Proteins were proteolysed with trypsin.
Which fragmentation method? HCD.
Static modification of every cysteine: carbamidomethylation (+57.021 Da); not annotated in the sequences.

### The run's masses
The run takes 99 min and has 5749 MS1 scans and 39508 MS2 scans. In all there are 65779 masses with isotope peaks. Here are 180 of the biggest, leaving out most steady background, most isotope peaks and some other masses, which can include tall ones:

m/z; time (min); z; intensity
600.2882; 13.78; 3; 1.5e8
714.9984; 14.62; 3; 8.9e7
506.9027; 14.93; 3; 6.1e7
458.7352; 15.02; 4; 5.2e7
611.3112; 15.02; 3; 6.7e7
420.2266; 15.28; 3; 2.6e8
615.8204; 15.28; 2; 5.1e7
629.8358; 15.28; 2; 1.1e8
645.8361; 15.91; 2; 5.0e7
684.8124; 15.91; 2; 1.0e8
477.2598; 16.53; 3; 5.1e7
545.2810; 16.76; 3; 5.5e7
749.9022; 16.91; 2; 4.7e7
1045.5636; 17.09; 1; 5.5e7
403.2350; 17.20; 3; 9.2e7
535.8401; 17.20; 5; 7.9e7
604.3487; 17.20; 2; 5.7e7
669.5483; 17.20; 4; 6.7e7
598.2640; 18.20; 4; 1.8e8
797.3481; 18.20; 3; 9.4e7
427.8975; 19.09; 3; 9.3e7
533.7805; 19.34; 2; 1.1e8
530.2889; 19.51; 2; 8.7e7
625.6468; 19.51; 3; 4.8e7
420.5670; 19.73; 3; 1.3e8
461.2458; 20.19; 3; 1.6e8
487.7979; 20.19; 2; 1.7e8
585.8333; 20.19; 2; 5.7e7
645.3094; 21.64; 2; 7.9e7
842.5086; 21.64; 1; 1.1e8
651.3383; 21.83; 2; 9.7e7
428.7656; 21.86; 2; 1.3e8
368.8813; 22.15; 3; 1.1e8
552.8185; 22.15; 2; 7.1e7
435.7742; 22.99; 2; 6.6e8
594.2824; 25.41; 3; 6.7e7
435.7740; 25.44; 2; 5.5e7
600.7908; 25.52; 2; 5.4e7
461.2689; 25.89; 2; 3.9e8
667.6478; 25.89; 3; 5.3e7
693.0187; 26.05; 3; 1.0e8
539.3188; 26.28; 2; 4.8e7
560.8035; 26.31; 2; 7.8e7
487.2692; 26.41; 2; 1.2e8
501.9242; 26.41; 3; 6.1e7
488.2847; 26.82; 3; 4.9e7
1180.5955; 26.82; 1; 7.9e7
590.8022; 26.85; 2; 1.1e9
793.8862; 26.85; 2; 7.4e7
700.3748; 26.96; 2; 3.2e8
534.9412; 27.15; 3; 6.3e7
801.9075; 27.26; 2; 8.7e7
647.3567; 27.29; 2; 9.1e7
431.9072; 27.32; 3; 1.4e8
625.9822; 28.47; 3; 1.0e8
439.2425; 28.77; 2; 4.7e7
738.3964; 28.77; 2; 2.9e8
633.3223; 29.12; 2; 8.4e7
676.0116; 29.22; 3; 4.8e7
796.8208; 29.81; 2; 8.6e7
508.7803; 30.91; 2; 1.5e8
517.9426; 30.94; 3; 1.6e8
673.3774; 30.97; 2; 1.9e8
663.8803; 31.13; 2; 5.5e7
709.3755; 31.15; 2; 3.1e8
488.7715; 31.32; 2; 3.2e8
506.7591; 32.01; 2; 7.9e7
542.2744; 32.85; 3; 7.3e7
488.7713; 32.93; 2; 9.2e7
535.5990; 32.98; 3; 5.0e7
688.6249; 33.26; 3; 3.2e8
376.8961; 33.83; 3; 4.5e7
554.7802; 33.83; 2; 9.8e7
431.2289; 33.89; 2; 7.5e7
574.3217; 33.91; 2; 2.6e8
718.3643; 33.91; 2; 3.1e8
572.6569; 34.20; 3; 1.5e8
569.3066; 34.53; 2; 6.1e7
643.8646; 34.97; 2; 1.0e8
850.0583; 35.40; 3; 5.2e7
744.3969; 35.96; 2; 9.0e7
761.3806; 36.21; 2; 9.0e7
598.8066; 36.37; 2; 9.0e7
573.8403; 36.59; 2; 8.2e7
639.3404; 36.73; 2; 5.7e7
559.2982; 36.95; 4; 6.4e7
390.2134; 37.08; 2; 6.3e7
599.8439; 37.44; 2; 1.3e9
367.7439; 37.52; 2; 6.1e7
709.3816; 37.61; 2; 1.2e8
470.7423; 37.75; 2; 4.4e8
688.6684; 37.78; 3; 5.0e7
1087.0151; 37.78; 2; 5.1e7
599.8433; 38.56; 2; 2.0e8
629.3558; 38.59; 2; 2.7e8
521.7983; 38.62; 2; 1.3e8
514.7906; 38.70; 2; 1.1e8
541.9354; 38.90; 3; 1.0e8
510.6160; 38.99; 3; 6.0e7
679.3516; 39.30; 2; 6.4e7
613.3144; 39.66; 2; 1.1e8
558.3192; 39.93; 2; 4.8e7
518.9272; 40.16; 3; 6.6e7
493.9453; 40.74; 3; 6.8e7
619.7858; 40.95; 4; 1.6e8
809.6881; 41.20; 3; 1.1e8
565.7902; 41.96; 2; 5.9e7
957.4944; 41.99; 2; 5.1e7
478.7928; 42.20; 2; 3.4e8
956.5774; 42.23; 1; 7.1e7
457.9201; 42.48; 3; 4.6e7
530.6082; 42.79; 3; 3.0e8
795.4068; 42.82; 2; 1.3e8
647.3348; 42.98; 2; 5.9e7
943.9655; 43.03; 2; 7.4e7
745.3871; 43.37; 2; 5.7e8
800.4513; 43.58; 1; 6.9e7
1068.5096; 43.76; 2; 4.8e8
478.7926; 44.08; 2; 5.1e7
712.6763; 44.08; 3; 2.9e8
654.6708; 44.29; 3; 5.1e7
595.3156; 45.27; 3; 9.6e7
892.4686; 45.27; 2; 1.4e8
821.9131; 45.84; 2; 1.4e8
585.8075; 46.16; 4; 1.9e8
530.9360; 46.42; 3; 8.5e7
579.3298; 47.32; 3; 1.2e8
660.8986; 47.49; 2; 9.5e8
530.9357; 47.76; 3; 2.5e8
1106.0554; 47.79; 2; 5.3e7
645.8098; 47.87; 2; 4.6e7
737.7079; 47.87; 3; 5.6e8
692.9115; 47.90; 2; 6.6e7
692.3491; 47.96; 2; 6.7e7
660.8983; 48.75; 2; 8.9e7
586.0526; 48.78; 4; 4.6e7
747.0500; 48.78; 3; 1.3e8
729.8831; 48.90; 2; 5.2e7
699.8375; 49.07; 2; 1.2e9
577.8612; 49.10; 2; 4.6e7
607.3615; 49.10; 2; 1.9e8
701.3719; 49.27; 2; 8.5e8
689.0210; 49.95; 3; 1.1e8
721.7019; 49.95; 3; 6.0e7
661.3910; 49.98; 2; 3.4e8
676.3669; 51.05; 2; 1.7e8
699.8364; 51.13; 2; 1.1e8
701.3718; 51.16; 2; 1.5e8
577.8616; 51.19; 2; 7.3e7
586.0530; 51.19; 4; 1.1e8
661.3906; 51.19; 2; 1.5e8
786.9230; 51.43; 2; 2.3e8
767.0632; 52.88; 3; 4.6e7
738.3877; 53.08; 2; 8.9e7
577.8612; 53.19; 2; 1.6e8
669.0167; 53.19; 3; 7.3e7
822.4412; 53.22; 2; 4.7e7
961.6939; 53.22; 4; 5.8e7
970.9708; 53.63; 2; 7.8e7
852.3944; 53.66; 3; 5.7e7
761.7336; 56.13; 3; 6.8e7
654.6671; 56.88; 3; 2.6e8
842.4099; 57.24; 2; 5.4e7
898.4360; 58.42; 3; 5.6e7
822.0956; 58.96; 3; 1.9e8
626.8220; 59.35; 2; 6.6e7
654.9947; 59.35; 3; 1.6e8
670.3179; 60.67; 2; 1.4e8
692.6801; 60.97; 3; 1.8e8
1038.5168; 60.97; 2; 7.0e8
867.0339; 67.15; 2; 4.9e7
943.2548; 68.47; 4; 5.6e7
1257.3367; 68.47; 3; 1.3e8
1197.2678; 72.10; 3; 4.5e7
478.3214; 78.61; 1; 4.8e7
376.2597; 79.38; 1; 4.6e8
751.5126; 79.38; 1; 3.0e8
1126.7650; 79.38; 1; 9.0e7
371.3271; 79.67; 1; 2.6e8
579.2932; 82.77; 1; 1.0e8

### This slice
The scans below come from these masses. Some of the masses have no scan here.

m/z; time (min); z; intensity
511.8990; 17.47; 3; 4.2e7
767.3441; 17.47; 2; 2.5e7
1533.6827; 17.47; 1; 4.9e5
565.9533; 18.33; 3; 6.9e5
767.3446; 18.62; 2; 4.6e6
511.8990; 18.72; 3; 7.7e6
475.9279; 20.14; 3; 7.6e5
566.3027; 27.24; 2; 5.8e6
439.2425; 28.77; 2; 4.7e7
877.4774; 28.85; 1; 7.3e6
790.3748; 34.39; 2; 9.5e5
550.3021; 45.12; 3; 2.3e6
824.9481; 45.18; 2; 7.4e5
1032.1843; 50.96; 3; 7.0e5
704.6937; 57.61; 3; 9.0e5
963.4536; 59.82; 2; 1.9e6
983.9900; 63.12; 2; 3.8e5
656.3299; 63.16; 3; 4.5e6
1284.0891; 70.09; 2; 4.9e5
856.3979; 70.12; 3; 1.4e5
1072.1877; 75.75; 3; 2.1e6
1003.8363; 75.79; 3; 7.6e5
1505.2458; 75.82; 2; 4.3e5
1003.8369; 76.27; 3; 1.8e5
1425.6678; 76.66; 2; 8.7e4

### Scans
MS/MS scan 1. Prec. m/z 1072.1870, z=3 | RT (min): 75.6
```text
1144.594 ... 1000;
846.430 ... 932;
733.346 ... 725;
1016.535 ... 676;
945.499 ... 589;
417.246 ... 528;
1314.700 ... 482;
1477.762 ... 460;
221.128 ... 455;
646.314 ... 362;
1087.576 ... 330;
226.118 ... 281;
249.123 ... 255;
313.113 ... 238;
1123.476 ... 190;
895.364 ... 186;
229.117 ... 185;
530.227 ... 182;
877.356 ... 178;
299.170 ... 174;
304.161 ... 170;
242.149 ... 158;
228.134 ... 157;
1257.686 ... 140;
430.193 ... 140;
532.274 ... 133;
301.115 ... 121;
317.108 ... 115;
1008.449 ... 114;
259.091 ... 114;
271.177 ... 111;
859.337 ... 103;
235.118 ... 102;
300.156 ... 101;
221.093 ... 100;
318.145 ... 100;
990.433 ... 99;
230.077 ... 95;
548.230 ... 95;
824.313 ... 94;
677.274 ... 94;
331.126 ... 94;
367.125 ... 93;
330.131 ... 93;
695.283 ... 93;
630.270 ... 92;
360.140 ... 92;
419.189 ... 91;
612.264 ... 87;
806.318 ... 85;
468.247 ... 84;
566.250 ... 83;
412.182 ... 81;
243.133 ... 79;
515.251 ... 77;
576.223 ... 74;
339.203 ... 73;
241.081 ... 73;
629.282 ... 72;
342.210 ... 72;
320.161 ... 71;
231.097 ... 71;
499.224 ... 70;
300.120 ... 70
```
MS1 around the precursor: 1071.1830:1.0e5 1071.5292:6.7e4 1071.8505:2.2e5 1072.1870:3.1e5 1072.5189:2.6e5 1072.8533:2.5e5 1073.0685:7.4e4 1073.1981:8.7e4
Suggested sequence: TFSTEEEAIDLANDTVYGLGAAVISNDLER isolated at M+1 (0.95)
Ions assigned:
mz,ion
221.093,int YG
221.128,a2
228.134,int GLG
229.117,int ID
230.077,int ND
231.097,int TE
241.081,int EE-H2O
242.149,int LGA
243.133,int LE
249.123,b2
259.091,int EE
299.170,int LAN
300.156,int AID
301.115,int AND
304.161,y2
313.113,int NDT-H2O
317.108,int SND
318.145,b3-H2O
320.161,int VYG
330.131,int EEA
331.126,int NDT
360.140,int TEE
417.246,y3
419.189,b4-H2O
430.193,int NDTV
532.274,y4
548.230,b5-H2O
566.250,b5
629.282,y5-NH3
646.314,y5
677.274,b6-H2O
695.283,b6
733.346,y6
806.318,b7-H2O
846.430,y7
877.356,b8-H2O
895.364,b8
945.499,y8
990.433,b9-H2O
1008.449,b9
1016.535,y9
1087.576,y10
1123.476,b10
1144.594,y11
1257.686,y12
1314.700,y13
1477.762,y14

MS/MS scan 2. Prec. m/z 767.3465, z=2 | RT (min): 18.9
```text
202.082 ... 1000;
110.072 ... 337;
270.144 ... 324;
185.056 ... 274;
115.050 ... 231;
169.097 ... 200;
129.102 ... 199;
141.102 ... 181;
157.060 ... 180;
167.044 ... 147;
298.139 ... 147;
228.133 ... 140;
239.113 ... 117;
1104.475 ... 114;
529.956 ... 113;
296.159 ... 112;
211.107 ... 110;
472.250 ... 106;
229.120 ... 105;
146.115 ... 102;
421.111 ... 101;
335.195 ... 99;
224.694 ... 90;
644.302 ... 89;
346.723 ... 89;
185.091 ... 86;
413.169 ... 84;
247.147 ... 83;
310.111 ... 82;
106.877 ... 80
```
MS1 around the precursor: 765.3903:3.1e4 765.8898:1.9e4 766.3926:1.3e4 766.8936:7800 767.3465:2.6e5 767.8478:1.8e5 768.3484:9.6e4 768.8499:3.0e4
Suggested sequence: SNLDPAEYGDHTSK (0.90)
Ions assigned:
mz,ion
110.072,immonium H
129.102,y1-H2O
141.102,int PA-CO
169.097,int PA
185.056,b2-NH3
202.082,b2
228.133,int NL
229.120,int LD
239.113,int HT
298.139,b3-NH3
335.195,y3
413.169,b4-NH3
472.250,y4
644.302,y6
1104.475,y10

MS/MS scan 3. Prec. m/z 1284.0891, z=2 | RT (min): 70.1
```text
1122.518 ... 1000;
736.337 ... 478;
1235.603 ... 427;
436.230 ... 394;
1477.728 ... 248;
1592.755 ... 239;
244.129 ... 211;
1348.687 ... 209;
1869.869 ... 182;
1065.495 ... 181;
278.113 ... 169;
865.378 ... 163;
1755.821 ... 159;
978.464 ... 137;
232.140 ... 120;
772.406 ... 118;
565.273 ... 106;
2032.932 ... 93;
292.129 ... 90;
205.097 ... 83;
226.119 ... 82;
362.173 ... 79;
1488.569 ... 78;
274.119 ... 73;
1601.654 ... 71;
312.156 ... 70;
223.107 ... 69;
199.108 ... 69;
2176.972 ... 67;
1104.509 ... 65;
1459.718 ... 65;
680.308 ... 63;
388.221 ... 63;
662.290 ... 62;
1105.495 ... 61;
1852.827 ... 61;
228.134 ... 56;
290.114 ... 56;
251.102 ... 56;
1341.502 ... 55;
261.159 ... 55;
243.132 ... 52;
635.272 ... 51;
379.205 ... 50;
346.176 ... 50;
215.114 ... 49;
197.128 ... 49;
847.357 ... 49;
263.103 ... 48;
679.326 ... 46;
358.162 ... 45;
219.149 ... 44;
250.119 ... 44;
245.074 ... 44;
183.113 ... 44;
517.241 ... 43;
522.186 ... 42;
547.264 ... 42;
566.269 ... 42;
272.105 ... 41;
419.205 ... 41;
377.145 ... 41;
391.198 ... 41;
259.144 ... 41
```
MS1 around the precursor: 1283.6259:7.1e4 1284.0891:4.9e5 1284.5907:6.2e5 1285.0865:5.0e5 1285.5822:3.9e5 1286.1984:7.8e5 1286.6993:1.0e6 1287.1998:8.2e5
Suggested sequence: SGVFGSYNYDELIGSLEGNEGFGR (0.99)
Ions assigned:
mz,ion
205.097,int FG
215.114,y2-NH3
223.107,int SY-CO
226.119,b3-H2O
232.140,y2
243.132,int EL
244.129,b3
250.119,int YN-CO
251.102,int SY
274.119,int FGS-H2O
278.113,int YN
292.129,int FGS
358.162,int DEL
379.205,y3
391.198,b4
419.205,y4-NH3
436.230,y4
517.241,b6-H2O
522.186,int NYDE
547.264,y5-H2O
565.273,y5
662.290,y6-NH3
680.308,b7-H2O
736.337,y7
865.378,y8
978.464,y9
1065.495,y10
1104.509,y11-H2O
1105.495,y11-NH3
1122.518,y11
1235.603,y12
1348.687,y13
1459.718,y14-H2O
1477.728,y14
1592.755,y15
1755.821,y16
1852.827,y17-NH3
1869.869,y17
2032.932,y18
2176.972,y20

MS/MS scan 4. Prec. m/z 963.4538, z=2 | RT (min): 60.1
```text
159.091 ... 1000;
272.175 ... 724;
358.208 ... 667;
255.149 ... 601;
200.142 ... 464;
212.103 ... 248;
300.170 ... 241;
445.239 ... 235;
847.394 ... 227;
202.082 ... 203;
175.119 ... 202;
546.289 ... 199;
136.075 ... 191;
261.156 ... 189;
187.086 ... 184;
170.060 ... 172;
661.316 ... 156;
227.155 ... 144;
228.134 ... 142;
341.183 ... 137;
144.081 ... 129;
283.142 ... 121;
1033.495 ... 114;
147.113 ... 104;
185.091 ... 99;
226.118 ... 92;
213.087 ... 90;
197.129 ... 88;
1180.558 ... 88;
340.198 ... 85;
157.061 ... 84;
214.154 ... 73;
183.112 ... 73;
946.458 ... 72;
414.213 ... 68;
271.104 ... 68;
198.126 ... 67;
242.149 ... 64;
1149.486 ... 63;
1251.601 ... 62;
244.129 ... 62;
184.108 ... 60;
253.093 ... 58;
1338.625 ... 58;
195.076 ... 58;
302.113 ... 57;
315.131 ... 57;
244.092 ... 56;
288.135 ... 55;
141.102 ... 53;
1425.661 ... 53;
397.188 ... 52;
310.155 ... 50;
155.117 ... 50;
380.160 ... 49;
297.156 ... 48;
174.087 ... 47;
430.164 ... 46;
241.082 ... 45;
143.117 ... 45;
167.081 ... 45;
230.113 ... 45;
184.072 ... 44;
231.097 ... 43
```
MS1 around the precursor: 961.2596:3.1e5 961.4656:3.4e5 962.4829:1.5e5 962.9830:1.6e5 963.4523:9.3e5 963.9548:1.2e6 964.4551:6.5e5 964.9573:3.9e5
Suggested sequence: WLNSSSAFSVWDTSPNK (0.99)
Ions assigned:
mz,ion
147.113,y1
159.091,immonium W
167.081,int SP-H2O
174.087,int NS-CO
184.072,int NS-H2O
184.108,int PN-CO
185.091,int SP
202.082,int NS
212.103,int PN
228.134,int LN
244.129,y2-NH3
261.156,y2
272.175,a2
300.170,b2
302.113,int WD
340.198,y3-H2O
341.183,y3-NH3
358.208,y3
397.188,b3-NH3
414.213,b3
445.239,y4
546.289,y5
661.316,y6
847.394,y7
946.458,y8
1033.495,y9
1180.558,y10
1251.601,y11
1338.625,y12
1425.661,y13

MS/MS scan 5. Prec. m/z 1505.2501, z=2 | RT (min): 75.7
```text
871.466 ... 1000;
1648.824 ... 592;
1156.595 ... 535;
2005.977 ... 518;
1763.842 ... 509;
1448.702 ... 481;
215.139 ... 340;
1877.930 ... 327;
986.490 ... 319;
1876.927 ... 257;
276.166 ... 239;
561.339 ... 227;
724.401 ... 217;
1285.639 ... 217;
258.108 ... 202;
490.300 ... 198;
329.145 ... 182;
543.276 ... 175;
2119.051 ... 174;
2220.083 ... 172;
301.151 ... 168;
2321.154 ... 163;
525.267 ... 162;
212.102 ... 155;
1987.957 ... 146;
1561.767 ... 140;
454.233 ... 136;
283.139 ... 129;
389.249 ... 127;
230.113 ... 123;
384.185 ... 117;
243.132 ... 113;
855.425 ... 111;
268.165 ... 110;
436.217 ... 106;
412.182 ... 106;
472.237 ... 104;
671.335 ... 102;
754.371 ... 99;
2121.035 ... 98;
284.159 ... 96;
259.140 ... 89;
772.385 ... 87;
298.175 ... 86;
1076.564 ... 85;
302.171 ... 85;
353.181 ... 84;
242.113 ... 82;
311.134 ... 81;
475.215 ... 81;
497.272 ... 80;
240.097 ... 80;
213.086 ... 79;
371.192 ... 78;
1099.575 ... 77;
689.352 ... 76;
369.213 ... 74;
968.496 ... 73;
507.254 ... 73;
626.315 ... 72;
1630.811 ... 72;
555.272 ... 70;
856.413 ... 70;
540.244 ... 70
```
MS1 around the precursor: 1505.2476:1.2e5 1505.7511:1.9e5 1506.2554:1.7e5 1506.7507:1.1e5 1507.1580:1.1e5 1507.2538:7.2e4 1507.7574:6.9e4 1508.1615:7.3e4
Suggested sequence: TLSSTAQTTIEIDSLYEGIDFYATITR (0.99)
Ions assigned:
mz,ion
212.102,int QT-H2O
215.139,b2
230.113,int QT
243.132,int IE
259.140,y2-NH3
276.166,y2
283.139,int TAQ-H2O
284.159,b3-H2O
301.151,int TAQ
302.171,b3
371.192,b4-H2O
389.249,y3
472.237,b5-H2O
490.300,y4
543.276,b6-H2O
561.339,y5
671.335,b7-H2O
689.352,b7
724.401,y6
772.385,b8-H2O
871.466,y7
986.490,y8
1099.575,y9
1156.595,y10
1285.639,y11
1448.702,b14
1630.811,y14-H2O
1648.824,y14
1763.842,y15
1876.927,y16
1877.930,y16 iso1
1987.957,y17-H2O
2005.977,y17
2119.051,y18
2121.035,b20-H2O
2220.083,y19
2321.154,y20

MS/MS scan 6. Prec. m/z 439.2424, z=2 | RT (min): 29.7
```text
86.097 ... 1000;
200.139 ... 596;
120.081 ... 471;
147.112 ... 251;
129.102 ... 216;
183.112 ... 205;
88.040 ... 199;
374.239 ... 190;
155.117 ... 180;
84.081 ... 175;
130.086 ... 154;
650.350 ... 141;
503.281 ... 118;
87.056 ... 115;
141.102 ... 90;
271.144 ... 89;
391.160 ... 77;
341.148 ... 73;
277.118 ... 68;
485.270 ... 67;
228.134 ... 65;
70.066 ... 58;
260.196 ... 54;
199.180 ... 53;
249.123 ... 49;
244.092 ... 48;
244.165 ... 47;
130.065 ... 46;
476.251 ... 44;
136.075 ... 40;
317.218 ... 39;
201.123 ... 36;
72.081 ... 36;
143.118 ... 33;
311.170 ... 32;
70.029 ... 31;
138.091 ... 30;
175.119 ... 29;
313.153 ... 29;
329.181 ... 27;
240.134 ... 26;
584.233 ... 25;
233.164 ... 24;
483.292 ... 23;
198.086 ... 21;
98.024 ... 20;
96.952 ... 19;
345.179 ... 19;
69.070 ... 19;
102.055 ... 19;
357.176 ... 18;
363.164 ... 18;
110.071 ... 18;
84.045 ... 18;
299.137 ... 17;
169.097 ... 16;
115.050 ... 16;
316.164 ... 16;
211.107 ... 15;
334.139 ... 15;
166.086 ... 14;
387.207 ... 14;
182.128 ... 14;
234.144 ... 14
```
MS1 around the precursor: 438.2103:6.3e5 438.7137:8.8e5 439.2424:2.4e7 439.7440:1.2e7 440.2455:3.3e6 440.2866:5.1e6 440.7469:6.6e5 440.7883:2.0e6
Suggested sequence: NLFEGGIK (0.99)
Ions assigned:
mz,ion
84.045,immonium E-H2O
84.081,immonium K-NH3
86.097,immonium L/I
87.056,a1
102.055,immonium E
115.050,int GG
120.081,immonium F
129.102,y1-H2O
130.086,y1-NH3
147.112,y1
200.139,a2
211.107,b2-NH3
228.134,b2
244.092,int EGG
249.123,int FE-CO
260.196,y2
277.118,int FE
317.218,y3
334.139,int FEG
357.176,int EGGI
374.239,y4
391.160,int FEGG
485.270,y5-H2O
503.281,y5
650.350,y6

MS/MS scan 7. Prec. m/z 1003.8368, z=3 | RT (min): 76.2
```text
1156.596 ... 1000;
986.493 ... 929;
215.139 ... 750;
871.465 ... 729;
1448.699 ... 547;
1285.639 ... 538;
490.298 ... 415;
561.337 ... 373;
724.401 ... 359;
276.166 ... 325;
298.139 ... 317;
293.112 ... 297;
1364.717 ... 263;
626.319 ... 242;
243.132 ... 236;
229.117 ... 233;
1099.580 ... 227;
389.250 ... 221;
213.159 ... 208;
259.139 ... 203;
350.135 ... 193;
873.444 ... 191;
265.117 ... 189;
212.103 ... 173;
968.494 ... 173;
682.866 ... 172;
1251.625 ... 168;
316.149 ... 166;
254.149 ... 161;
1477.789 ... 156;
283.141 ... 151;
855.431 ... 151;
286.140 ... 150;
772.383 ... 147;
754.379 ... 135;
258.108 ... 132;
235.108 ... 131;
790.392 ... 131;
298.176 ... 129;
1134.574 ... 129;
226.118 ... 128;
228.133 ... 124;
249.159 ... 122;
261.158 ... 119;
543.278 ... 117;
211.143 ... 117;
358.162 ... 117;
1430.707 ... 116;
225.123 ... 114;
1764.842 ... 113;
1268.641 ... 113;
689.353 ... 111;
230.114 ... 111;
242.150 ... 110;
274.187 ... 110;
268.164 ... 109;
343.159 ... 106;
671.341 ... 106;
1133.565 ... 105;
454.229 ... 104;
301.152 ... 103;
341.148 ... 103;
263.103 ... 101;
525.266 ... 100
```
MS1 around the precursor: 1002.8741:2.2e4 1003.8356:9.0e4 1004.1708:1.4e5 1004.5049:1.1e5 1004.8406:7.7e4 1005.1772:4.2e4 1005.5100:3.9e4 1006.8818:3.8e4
Same neutral mass as scan 5, in a different charge state. Recurring here: scan 5's y4, y5, y6, y7, y8, y9, y10 and y11.
Suggested sequence: TLSSTAQTTIEIDSLYEGIDFYATITR (0.99)
Ions assigned:
mz,ion
212.103,int QT-H2O
215.139,b2
225.123,int IE-H2O
229.117,int ID
230.114,int QT
235.108,int YA
243.132,int IE
259.139,y2-NH3
263.103,int DF
265.117,int YE-CO
276.166,y2
283.141,int TAQ-H2O
286.140,int GID
293.112,int YE
298.139,int IDS-H2O
301.152,int TAQ
316.149,int IDS
350.135,int YEG
358.162,int EID
389.250,y3
490.298,y4
543.278,b6-H2O
561.337,y5
671.341,b7-H2O
724.401,y6
772.383,b8-H2O
790.392,b8
871.465,y7
986.493,y8
1099.580,y9
1133.565,b11
1134.574,b11 iso1
1156.596,y10
1251.625,y22-H2O²⁺
1285.639,y11
1430.707,b14-H2O
1448.699,b14

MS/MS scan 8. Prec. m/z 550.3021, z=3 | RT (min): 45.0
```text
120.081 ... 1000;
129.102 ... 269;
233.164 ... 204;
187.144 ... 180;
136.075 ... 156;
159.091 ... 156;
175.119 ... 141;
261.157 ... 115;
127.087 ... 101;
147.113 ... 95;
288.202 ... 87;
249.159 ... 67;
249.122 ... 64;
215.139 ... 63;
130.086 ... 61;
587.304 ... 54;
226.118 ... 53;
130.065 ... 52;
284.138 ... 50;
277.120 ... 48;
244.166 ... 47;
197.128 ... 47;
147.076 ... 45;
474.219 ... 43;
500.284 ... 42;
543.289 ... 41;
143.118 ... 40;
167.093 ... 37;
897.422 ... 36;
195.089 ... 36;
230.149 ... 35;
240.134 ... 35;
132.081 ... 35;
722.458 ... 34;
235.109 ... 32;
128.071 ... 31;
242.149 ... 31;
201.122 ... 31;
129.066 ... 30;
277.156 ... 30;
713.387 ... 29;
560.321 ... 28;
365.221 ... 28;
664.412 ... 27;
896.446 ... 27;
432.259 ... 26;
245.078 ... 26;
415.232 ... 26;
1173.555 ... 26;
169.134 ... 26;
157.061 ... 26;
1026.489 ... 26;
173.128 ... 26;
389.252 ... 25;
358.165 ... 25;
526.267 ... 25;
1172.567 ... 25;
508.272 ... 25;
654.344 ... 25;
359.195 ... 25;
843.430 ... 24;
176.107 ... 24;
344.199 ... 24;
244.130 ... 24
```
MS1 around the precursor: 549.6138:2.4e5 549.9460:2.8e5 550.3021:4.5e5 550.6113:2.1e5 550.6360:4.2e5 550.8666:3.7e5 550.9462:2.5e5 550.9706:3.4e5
Suggested sequence: TKEDIIEFIQK[+43.0058]NK (0.90)
Ions assigned:
mz,ion
120.081,immonium F
129.102,y1-H2O
130.086,y1-NH3
147.113,y1
230.149,b2
244.130,y2-NH3
261.157,y2
358.165,int EDI
359.195,b3
415.232,y3-NH3
432.259,y3
474.219,b4
543.289,y4-NH3
560.321,y4
587.304,b5

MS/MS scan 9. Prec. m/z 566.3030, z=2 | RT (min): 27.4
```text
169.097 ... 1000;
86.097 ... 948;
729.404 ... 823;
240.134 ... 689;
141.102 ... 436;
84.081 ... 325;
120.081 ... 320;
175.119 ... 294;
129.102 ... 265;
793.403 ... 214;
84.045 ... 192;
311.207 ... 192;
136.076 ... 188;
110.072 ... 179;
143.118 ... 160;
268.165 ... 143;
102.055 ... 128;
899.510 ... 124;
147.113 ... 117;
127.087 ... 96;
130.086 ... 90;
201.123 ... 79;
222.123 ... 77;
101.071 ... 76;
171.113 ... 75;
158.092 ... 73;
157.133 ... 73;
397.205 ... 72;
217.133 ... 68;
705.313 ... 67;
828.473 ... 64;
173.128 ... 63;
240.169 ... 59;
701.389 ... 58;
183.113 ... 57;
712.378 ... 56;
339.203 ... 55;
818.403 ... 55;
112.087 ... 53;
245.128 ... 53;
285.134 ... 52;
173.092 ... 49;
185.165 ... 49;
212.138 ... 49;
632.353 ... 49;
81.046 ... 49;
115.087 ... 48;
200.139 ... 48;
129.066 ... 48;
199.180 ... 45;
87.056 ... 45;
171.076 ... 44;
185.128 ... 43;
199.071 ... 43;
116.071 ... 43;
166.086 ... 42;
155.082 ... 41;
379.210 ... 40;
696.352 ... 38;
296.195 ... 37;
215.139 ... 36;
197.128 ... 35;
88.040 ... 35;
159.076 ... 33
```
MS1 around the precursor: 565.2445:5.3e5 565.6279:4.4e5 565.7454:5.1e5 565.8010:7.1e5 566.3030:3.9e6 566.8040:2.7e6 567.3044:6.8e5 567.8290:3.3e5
Suggested sequence: APAVPFM[+15.9949]QVR (0.99)
Ions assigned:
mz,ion
84.045,immonium Q-NH3
101.071,immonium Q
112.087,immonium R-NH3
120.081,immonium F
141.102,a2
158.092,y1-NH3
169.097,b2
175.119,y1
212.138,a3
222.123,b3-H2O
240.134,b3
268.165,int PAV
311.207,a4
339.203,b4
397.205,y6²⁺
632.353,y5-CH4SO
696.352,y5
729.404,y6-CH4SO
793.403,y6
828.473,y7-CH4SO
899.510,y8-CH4SO

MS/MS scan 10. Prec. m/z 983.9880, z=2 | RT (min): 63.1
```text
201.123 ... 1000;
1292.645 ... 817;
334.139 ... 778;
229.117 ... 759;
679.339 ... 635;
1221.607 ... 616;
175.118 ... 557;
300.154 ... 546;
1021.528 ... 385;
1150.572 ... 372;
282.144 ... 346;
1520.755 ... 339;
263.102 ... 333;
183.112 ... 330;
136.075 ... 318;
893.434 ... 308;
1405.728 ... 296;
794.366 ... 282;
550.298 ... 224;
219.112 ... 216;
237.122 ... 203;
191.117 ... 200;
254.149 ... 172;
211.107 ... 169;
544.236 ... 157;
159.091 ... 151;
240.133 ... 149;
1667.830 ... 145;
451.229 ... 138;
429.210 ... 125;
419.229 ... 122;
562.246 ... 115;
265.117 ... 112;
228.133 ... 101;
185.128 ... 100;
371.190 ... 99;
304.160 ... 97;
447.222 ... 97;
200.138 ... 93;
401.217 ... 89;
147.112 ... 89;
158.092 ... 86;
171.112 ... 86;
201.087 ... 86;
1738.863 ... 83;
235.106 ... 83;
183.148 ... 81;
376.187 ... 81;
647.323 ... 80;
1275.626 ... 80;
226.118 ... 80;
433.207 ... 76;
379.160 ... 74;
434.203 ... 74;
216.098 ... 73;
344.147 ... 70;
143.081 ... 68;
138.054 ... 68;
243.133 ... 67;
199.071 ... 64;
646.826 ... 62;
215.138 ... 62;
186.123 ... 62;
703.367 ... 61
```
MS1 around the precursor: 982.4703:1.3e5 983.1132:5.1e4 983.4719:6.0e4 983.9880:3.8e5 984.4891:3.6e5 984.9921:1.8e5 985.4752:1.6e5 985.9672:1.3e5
Suggested sequence: EVAFDIAAEKVDEVFER (0.99)
Ions assigned:
mz,ion
143.081,int AA
158.092,y1-NH3
171.112,int VA
175.118,y1
185.128,int IA
191.117,int AF-CO
201.087,int AE
201.123,a2
211.107,b2-H2O
219.112,int AF
229.117,b2
235.106,int FD-CO
263.102,int FD
282.144,b3-H2O
300.154,b3
304.160,y2
334.139,int AFD
371.190,int DIAA
376.187,int FDI
419.229,a4
429.210,b4-H2O
433.207,int VAFD
434.203,y3-NH3
447.222,b4
451.229,y3
544.236,b5-H2O
550.298,y4
562.246,b5
646.826,y11²⁺
647.323,y11²⁺ iso1
679.339,y5
703.367,y12²⁺
794.366,y6
893.434,y7
1021.528,y8
1150.572,y9
1221.607,y10
1275.626,y11-NH3
1292.645,y11
1405.728,y12
1520.755,y13
1667.830,y14
1738.863,y15

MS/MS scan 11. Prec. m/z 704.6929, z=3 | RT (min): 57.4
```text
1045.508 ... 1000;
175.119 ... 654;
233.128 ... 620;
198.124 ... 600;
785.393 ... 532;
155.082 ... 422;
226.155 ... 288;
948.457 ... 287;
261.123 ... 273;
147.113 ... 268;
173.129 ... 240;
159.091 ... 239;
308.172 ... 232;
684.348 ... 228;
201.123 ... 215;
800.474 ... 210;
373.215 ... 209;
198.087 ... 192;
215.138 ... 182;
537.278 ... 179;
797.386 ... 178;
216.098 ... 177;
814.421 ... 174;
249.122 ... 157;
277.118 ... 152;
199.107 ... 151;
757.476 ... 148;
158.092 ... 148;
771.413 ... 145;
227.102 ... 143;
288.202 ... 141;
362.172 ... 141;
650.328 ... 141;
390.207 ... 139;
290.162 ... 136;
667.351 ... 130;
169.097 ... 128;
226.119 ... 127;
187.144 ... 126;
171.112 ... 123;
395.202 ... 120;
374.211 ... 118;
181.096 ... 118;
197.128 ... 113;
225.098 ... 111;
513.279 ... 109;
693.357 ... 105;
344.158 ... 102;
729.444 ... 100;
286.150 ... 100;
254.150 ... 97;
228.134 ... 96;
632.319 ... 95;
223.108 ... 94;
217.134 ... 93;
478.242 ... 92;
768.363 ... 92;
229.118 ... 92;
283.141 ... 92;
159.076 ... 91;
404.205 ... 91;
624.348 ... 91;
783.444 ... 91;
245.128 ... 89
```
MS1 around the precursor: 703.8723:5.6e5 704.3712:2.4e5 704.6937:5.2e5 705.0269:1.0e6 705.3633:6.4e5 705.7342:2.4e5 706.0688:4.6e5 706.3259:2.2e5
Suggested sequence: GIHSTK[+43.0058]FPGVPYTFFSQR (0.90)
Ions assigned:
mz,ion
158.092,y1-NH3
171.112,b2
175.119,y1
254.150,int PGV
286.150,y2-NH3
290.162,b3-H2O
308.172,b3
344.158,int PYT-H2O
362.172,int PYT
390.207,y3
395.202,b4
478.242,b5-H2O
537.278,y4
650.328,b6-NH3
667.351,b6
684.348,y5
768.363,y6-NH3
785.393,y6
797.386,b7-NH3
814.421,b7
948.457,y7
1045.508,y8

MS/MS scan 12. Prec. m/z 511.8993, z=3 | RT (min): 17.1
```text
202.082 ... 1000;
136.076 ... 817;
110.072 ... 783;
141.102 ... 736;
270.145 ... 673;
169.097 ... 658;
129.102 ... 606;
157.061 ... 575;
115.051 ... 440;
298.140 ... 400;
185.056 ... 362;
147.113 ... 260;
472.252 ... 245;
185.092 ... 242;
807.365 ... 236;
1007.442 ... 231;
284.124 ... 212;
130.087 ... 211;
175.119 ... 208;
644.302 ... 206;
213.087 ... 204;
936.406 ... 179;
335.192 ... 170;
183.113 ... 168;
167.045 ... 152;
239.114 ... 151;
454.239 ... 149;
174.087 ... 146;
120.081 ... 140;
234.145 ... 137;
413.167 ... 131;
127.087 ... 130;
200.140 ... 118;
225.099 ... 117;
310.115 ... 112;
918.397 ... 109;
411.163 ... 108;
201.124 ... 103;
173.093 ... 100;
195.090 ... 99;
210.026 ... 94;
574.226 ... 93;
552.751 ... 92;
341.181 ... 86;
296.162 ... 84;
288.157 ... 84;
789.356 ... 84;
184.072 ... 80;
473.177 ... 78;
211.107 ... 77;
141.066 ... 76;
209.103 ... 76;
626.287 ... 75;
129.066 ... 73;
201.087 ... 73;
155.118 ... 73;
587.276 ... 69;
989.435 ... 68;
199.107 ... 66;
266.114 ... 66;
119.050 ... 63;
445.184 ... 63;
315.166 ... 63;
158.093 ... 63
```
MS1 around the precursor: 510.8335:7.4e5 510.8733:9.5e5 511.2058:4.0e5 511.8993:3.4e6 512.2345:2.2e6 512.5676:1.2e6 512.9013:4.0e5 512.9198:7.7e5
The same neutral mass as scan 2, in a different charge state, but 2 min earlier. Shared peaks include that scan's b2, y3, y4 and y6.
Suggested sequence: SNLDPAEYGDHTSK (0.99)
Ions assigned:
mz,ion
110.072,immonium H
129.102,y1-H2O
130.087,y1-NH3
136.076,immonium Y
141.102,int PA-CO
147.113,y1
169.097,int PA
173.093,int AE-CO
174.087,a2
184.072,b2-H2O
185.056,b2-NH3
185.092,int DP-CO
201.087,int AE
202.082,b2
213.087,int DP
234.145,y2
239.114,int HT
284.124,int DPA
298.140,b3-NH3
310.115,int GDH
315.166,b3
335.192,y3
411.163,int GDHT
413.167,b4-NH3
454.239,y4-H2O
472.252,y4
473.177,int YGDH
552.751,y10²⁺
587.276,y5
626.287,y6-H2O
644.302,y6
789.356,y7-H2O
807.365,y7
918.397,y8-H2O
936.406,y8
989.435,y9-H2O
1007.442,y9

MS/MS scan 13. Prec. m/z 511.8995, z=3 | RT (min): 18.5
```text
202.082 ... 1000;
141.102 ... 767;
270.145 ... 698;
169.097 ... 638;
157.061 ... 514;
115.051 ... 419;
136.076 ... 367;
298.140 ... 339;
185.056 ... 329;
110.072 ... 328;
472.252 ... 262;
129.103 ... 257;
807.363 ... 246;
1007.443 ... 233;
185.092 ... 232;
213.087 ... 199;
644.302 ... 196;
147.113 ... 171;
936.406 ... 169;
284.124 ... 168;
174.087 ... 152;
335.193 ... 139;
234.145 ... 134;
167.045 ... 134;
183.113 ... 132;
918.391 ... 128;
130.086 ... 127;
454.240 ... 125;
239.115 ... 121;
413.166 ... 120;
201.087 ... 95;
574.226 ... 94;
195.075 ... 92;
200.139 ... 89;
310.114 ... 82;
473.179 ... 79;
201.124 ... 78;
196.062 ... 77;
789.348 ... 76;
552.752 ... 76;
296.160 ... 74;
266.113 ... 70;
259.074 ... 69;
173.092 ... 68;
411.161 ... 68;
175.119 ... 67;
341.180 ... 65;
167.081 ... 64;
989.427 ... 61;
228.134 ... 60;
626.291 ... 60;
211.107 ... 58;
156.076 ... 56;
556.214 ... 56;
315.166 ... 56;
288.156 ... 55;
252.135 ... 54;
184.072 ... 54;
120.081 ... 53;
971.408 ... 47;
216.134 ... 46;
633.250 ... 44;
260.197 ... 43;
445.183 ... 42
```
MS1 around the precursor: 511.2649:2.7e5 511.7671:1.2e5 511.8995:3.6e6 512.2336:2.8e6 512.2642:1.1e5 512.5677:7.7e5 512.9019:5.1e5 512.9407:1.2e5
The same precursor as scan 12. The peaks in common include scan 12's y2, y3, y4, y6, y7, y8, y9 and y10²⁺.
Suggested sequence: SNLDPAEYGDHTSK (0.99)
Ions assigned:
mz,ion
110.072,immonium H
129.103,y1-H2O
130.086,y1-NH3
136.076,immonium Y
141.102,int PA-CO
147.113,y1
169.097,int PA
173.092,int AE-CO
174.087,a2
184.072,b2-H2O
185.056,b2-NH3
185.092,int DP-CO
200.139,int NL-CO
201.087,int AE
202.082,b2
213.087,int DP
216.134,y2-H2O
228.134,int NL
234.145,y2
239.115,int HT
284.124,int DPA
298.140,b3-NH3
310.114,int GDH
315.166,b3
335.193,y3
411.161,int GDHT
413.166,b4-NH3
454.240,y4-H2O
472.252,y4
473.179,int YGDH
552.752,y10²⁺
626.291,y6-H2O
633.250,int PAEYGD
644.302,y6
789.348,y7-H2O
807.363,y7
918.391,y8-H2O
936.406,y8
989.427,y9-H2O
1007.443,y9

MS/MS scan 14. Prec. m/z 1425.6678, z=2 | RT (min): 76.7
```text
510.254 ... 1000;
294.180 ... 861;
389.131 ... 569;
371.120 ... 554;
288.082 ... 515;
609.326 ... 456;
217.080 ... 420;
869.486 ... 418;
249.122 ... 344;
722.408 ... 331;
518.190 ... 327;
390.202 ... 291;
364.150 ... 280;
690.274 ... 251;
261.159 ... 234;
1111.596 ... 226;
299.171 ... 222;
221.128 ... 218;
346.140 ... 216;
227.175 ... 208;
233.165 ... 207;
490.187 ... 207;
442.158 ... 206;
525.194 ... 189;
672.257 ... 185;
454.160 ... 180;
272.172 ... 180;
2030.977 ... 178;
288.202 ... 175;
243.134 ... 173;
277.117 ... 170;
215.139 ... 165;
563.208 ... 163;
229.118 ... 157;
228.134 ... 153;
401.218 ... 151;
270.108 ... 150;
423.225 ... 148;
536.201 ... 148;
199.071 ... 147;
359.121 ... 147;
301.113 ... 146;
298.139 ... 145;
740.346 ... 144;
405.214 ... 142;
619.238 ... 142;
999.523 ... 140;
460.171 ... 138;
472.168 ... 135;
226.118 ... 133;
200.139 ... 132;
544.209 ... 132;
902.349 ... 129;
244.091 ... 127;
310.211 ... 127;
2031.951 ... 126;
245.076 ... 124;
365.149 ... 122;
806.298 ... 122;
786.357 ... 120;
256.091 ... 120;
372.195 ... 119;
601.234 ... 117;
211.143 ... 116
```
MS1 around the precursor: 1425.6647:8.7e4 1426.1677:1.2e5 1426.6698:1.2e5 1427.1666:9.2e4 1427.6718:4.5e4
Suggested sequence: ATN[+0.9840]GDTFLGGEDFDNALLEFLVSEFK (0.90)
Ions assigned:
mz,ion
228.134,int LGG
244.091,int GGE
270.108,b3-H2O
288.082,int N[+0.9840]GD
294.180,y2
299.171,int NAL
301.113,int DNA
346.140,int DTF-H2O
359.121,int GGED
364.150,int DTF
372.195,int LEF-H2O
389.131,int TN[+0.9840]GD
390.202,int LEF
405.214,y3-H2O
423.225,y3
442.158,b5-H2O
460.171,b5
510.254,y4
609.326,y5
690.274,b7-H2O
722.408,y6
869.486,y7
1111.596,y9

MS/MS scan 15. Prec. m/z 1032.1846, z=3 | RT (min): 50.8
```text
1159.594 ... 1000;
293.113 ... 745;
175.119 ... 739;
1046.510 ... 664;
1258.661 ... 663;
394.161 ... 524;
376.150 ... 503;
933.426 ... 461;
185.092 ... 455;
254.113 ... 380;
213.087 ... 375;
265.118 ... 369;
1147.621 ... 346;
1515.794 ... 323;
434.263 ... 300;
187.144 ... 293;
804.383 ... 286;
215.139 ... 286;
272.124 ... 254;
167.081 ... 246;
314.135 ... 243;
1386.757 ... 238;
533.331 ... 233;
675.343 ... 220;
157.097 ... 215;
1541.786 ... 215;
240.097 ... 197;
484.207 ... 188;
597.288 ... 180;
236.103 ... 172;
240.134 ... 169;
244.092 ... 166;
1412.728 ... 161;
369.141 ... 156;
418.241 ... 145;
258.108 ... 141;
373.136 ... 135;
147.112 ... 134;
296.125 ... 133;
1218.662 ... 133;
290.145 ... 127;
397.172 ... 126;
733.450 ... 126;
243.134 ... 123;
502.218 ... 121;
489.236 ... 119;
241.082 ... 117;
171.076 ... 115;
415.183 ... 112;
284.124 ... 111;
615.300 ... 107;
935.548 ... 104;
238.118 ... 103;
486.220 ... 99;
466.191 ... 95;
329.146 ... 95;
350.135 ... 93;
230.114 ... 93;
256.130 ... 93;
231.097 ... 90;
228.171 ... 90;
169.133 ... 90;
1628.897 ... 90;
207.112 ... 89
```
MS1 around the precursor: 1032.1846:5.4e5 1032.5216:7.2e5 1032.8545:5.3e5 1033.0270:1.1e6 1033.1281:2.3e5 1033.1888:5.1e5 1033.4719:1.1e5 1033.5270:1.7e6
Suggested sequence: VKDQELQQEATTSPSSFAPDTTSIVSSIK (0.90)
Ions assigned:
mz,ion
147.112,y1
228.171,b2
434.263,y4
533.331,y5
733.450,y7
935.548,y9
1147.621,y11
1218.662,y12

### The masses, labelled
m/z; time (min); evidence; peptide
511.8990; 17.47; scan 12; SNLDPAEYGDHTSK
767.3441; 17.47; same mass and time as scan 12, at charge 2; SNLDPAEYGDHTSK
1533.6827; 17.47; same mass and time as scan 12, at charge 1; SNLDPAEYGDHTSK
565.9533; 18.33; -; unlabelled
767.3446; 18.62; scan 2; SNLDPAEYGDHTSK
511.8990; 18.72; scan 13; SNLDPAEYGDHTSK
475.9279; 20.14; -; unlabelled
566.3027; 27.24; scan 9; APAVPFM[+15.9949]QVR
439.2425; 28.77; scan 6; NLFEGGIK
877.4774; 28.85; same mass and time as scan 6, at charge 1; NLFEGGIK
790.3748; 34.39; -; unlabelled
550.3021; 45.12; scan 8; TKEDIIEFIQK[+43.0058]NK
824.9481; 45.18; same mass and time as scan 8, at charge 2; TKEDIIEFIQK[+43.0058]NK
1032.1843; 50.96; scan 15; VKDQELQQEATTSPSSFAPDTTSIVSSIK
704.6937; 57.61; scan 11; GIHSTK[+43.0058]FPGVPYTFFSQR
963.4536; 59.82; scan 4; WLNSSSAFSVWDTSPNK
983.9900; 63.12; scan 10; EVAFDIAAEKVDEVFER
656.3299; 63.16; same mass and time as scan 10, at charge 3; EVAFDIAAEKVDEVFER
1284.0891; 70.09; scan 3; SGVFGSYNYDELIGSLEGNEGFGR
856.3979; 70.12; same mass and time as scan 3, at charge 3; SGVFGSYNYDELIGSLEGNEGFGR
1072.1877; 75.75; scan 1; TFSTEEEAIDLANDTVYGLGAAVISNDLER isolated at M+1
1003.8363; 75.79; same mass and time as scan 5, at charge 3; TLSSTAQTTIEIDSLYEGIDFYATITR
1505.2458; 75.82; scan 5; TLSSTAQTTIEIDSLYEGIDFYATITR
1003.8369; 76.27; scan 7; TLSSTAQTTIEIDSLYEGIDFYATITR
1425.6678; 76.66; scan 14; ATN[+0.9840]GDTFLGGEDFDNALLEFLVSEFK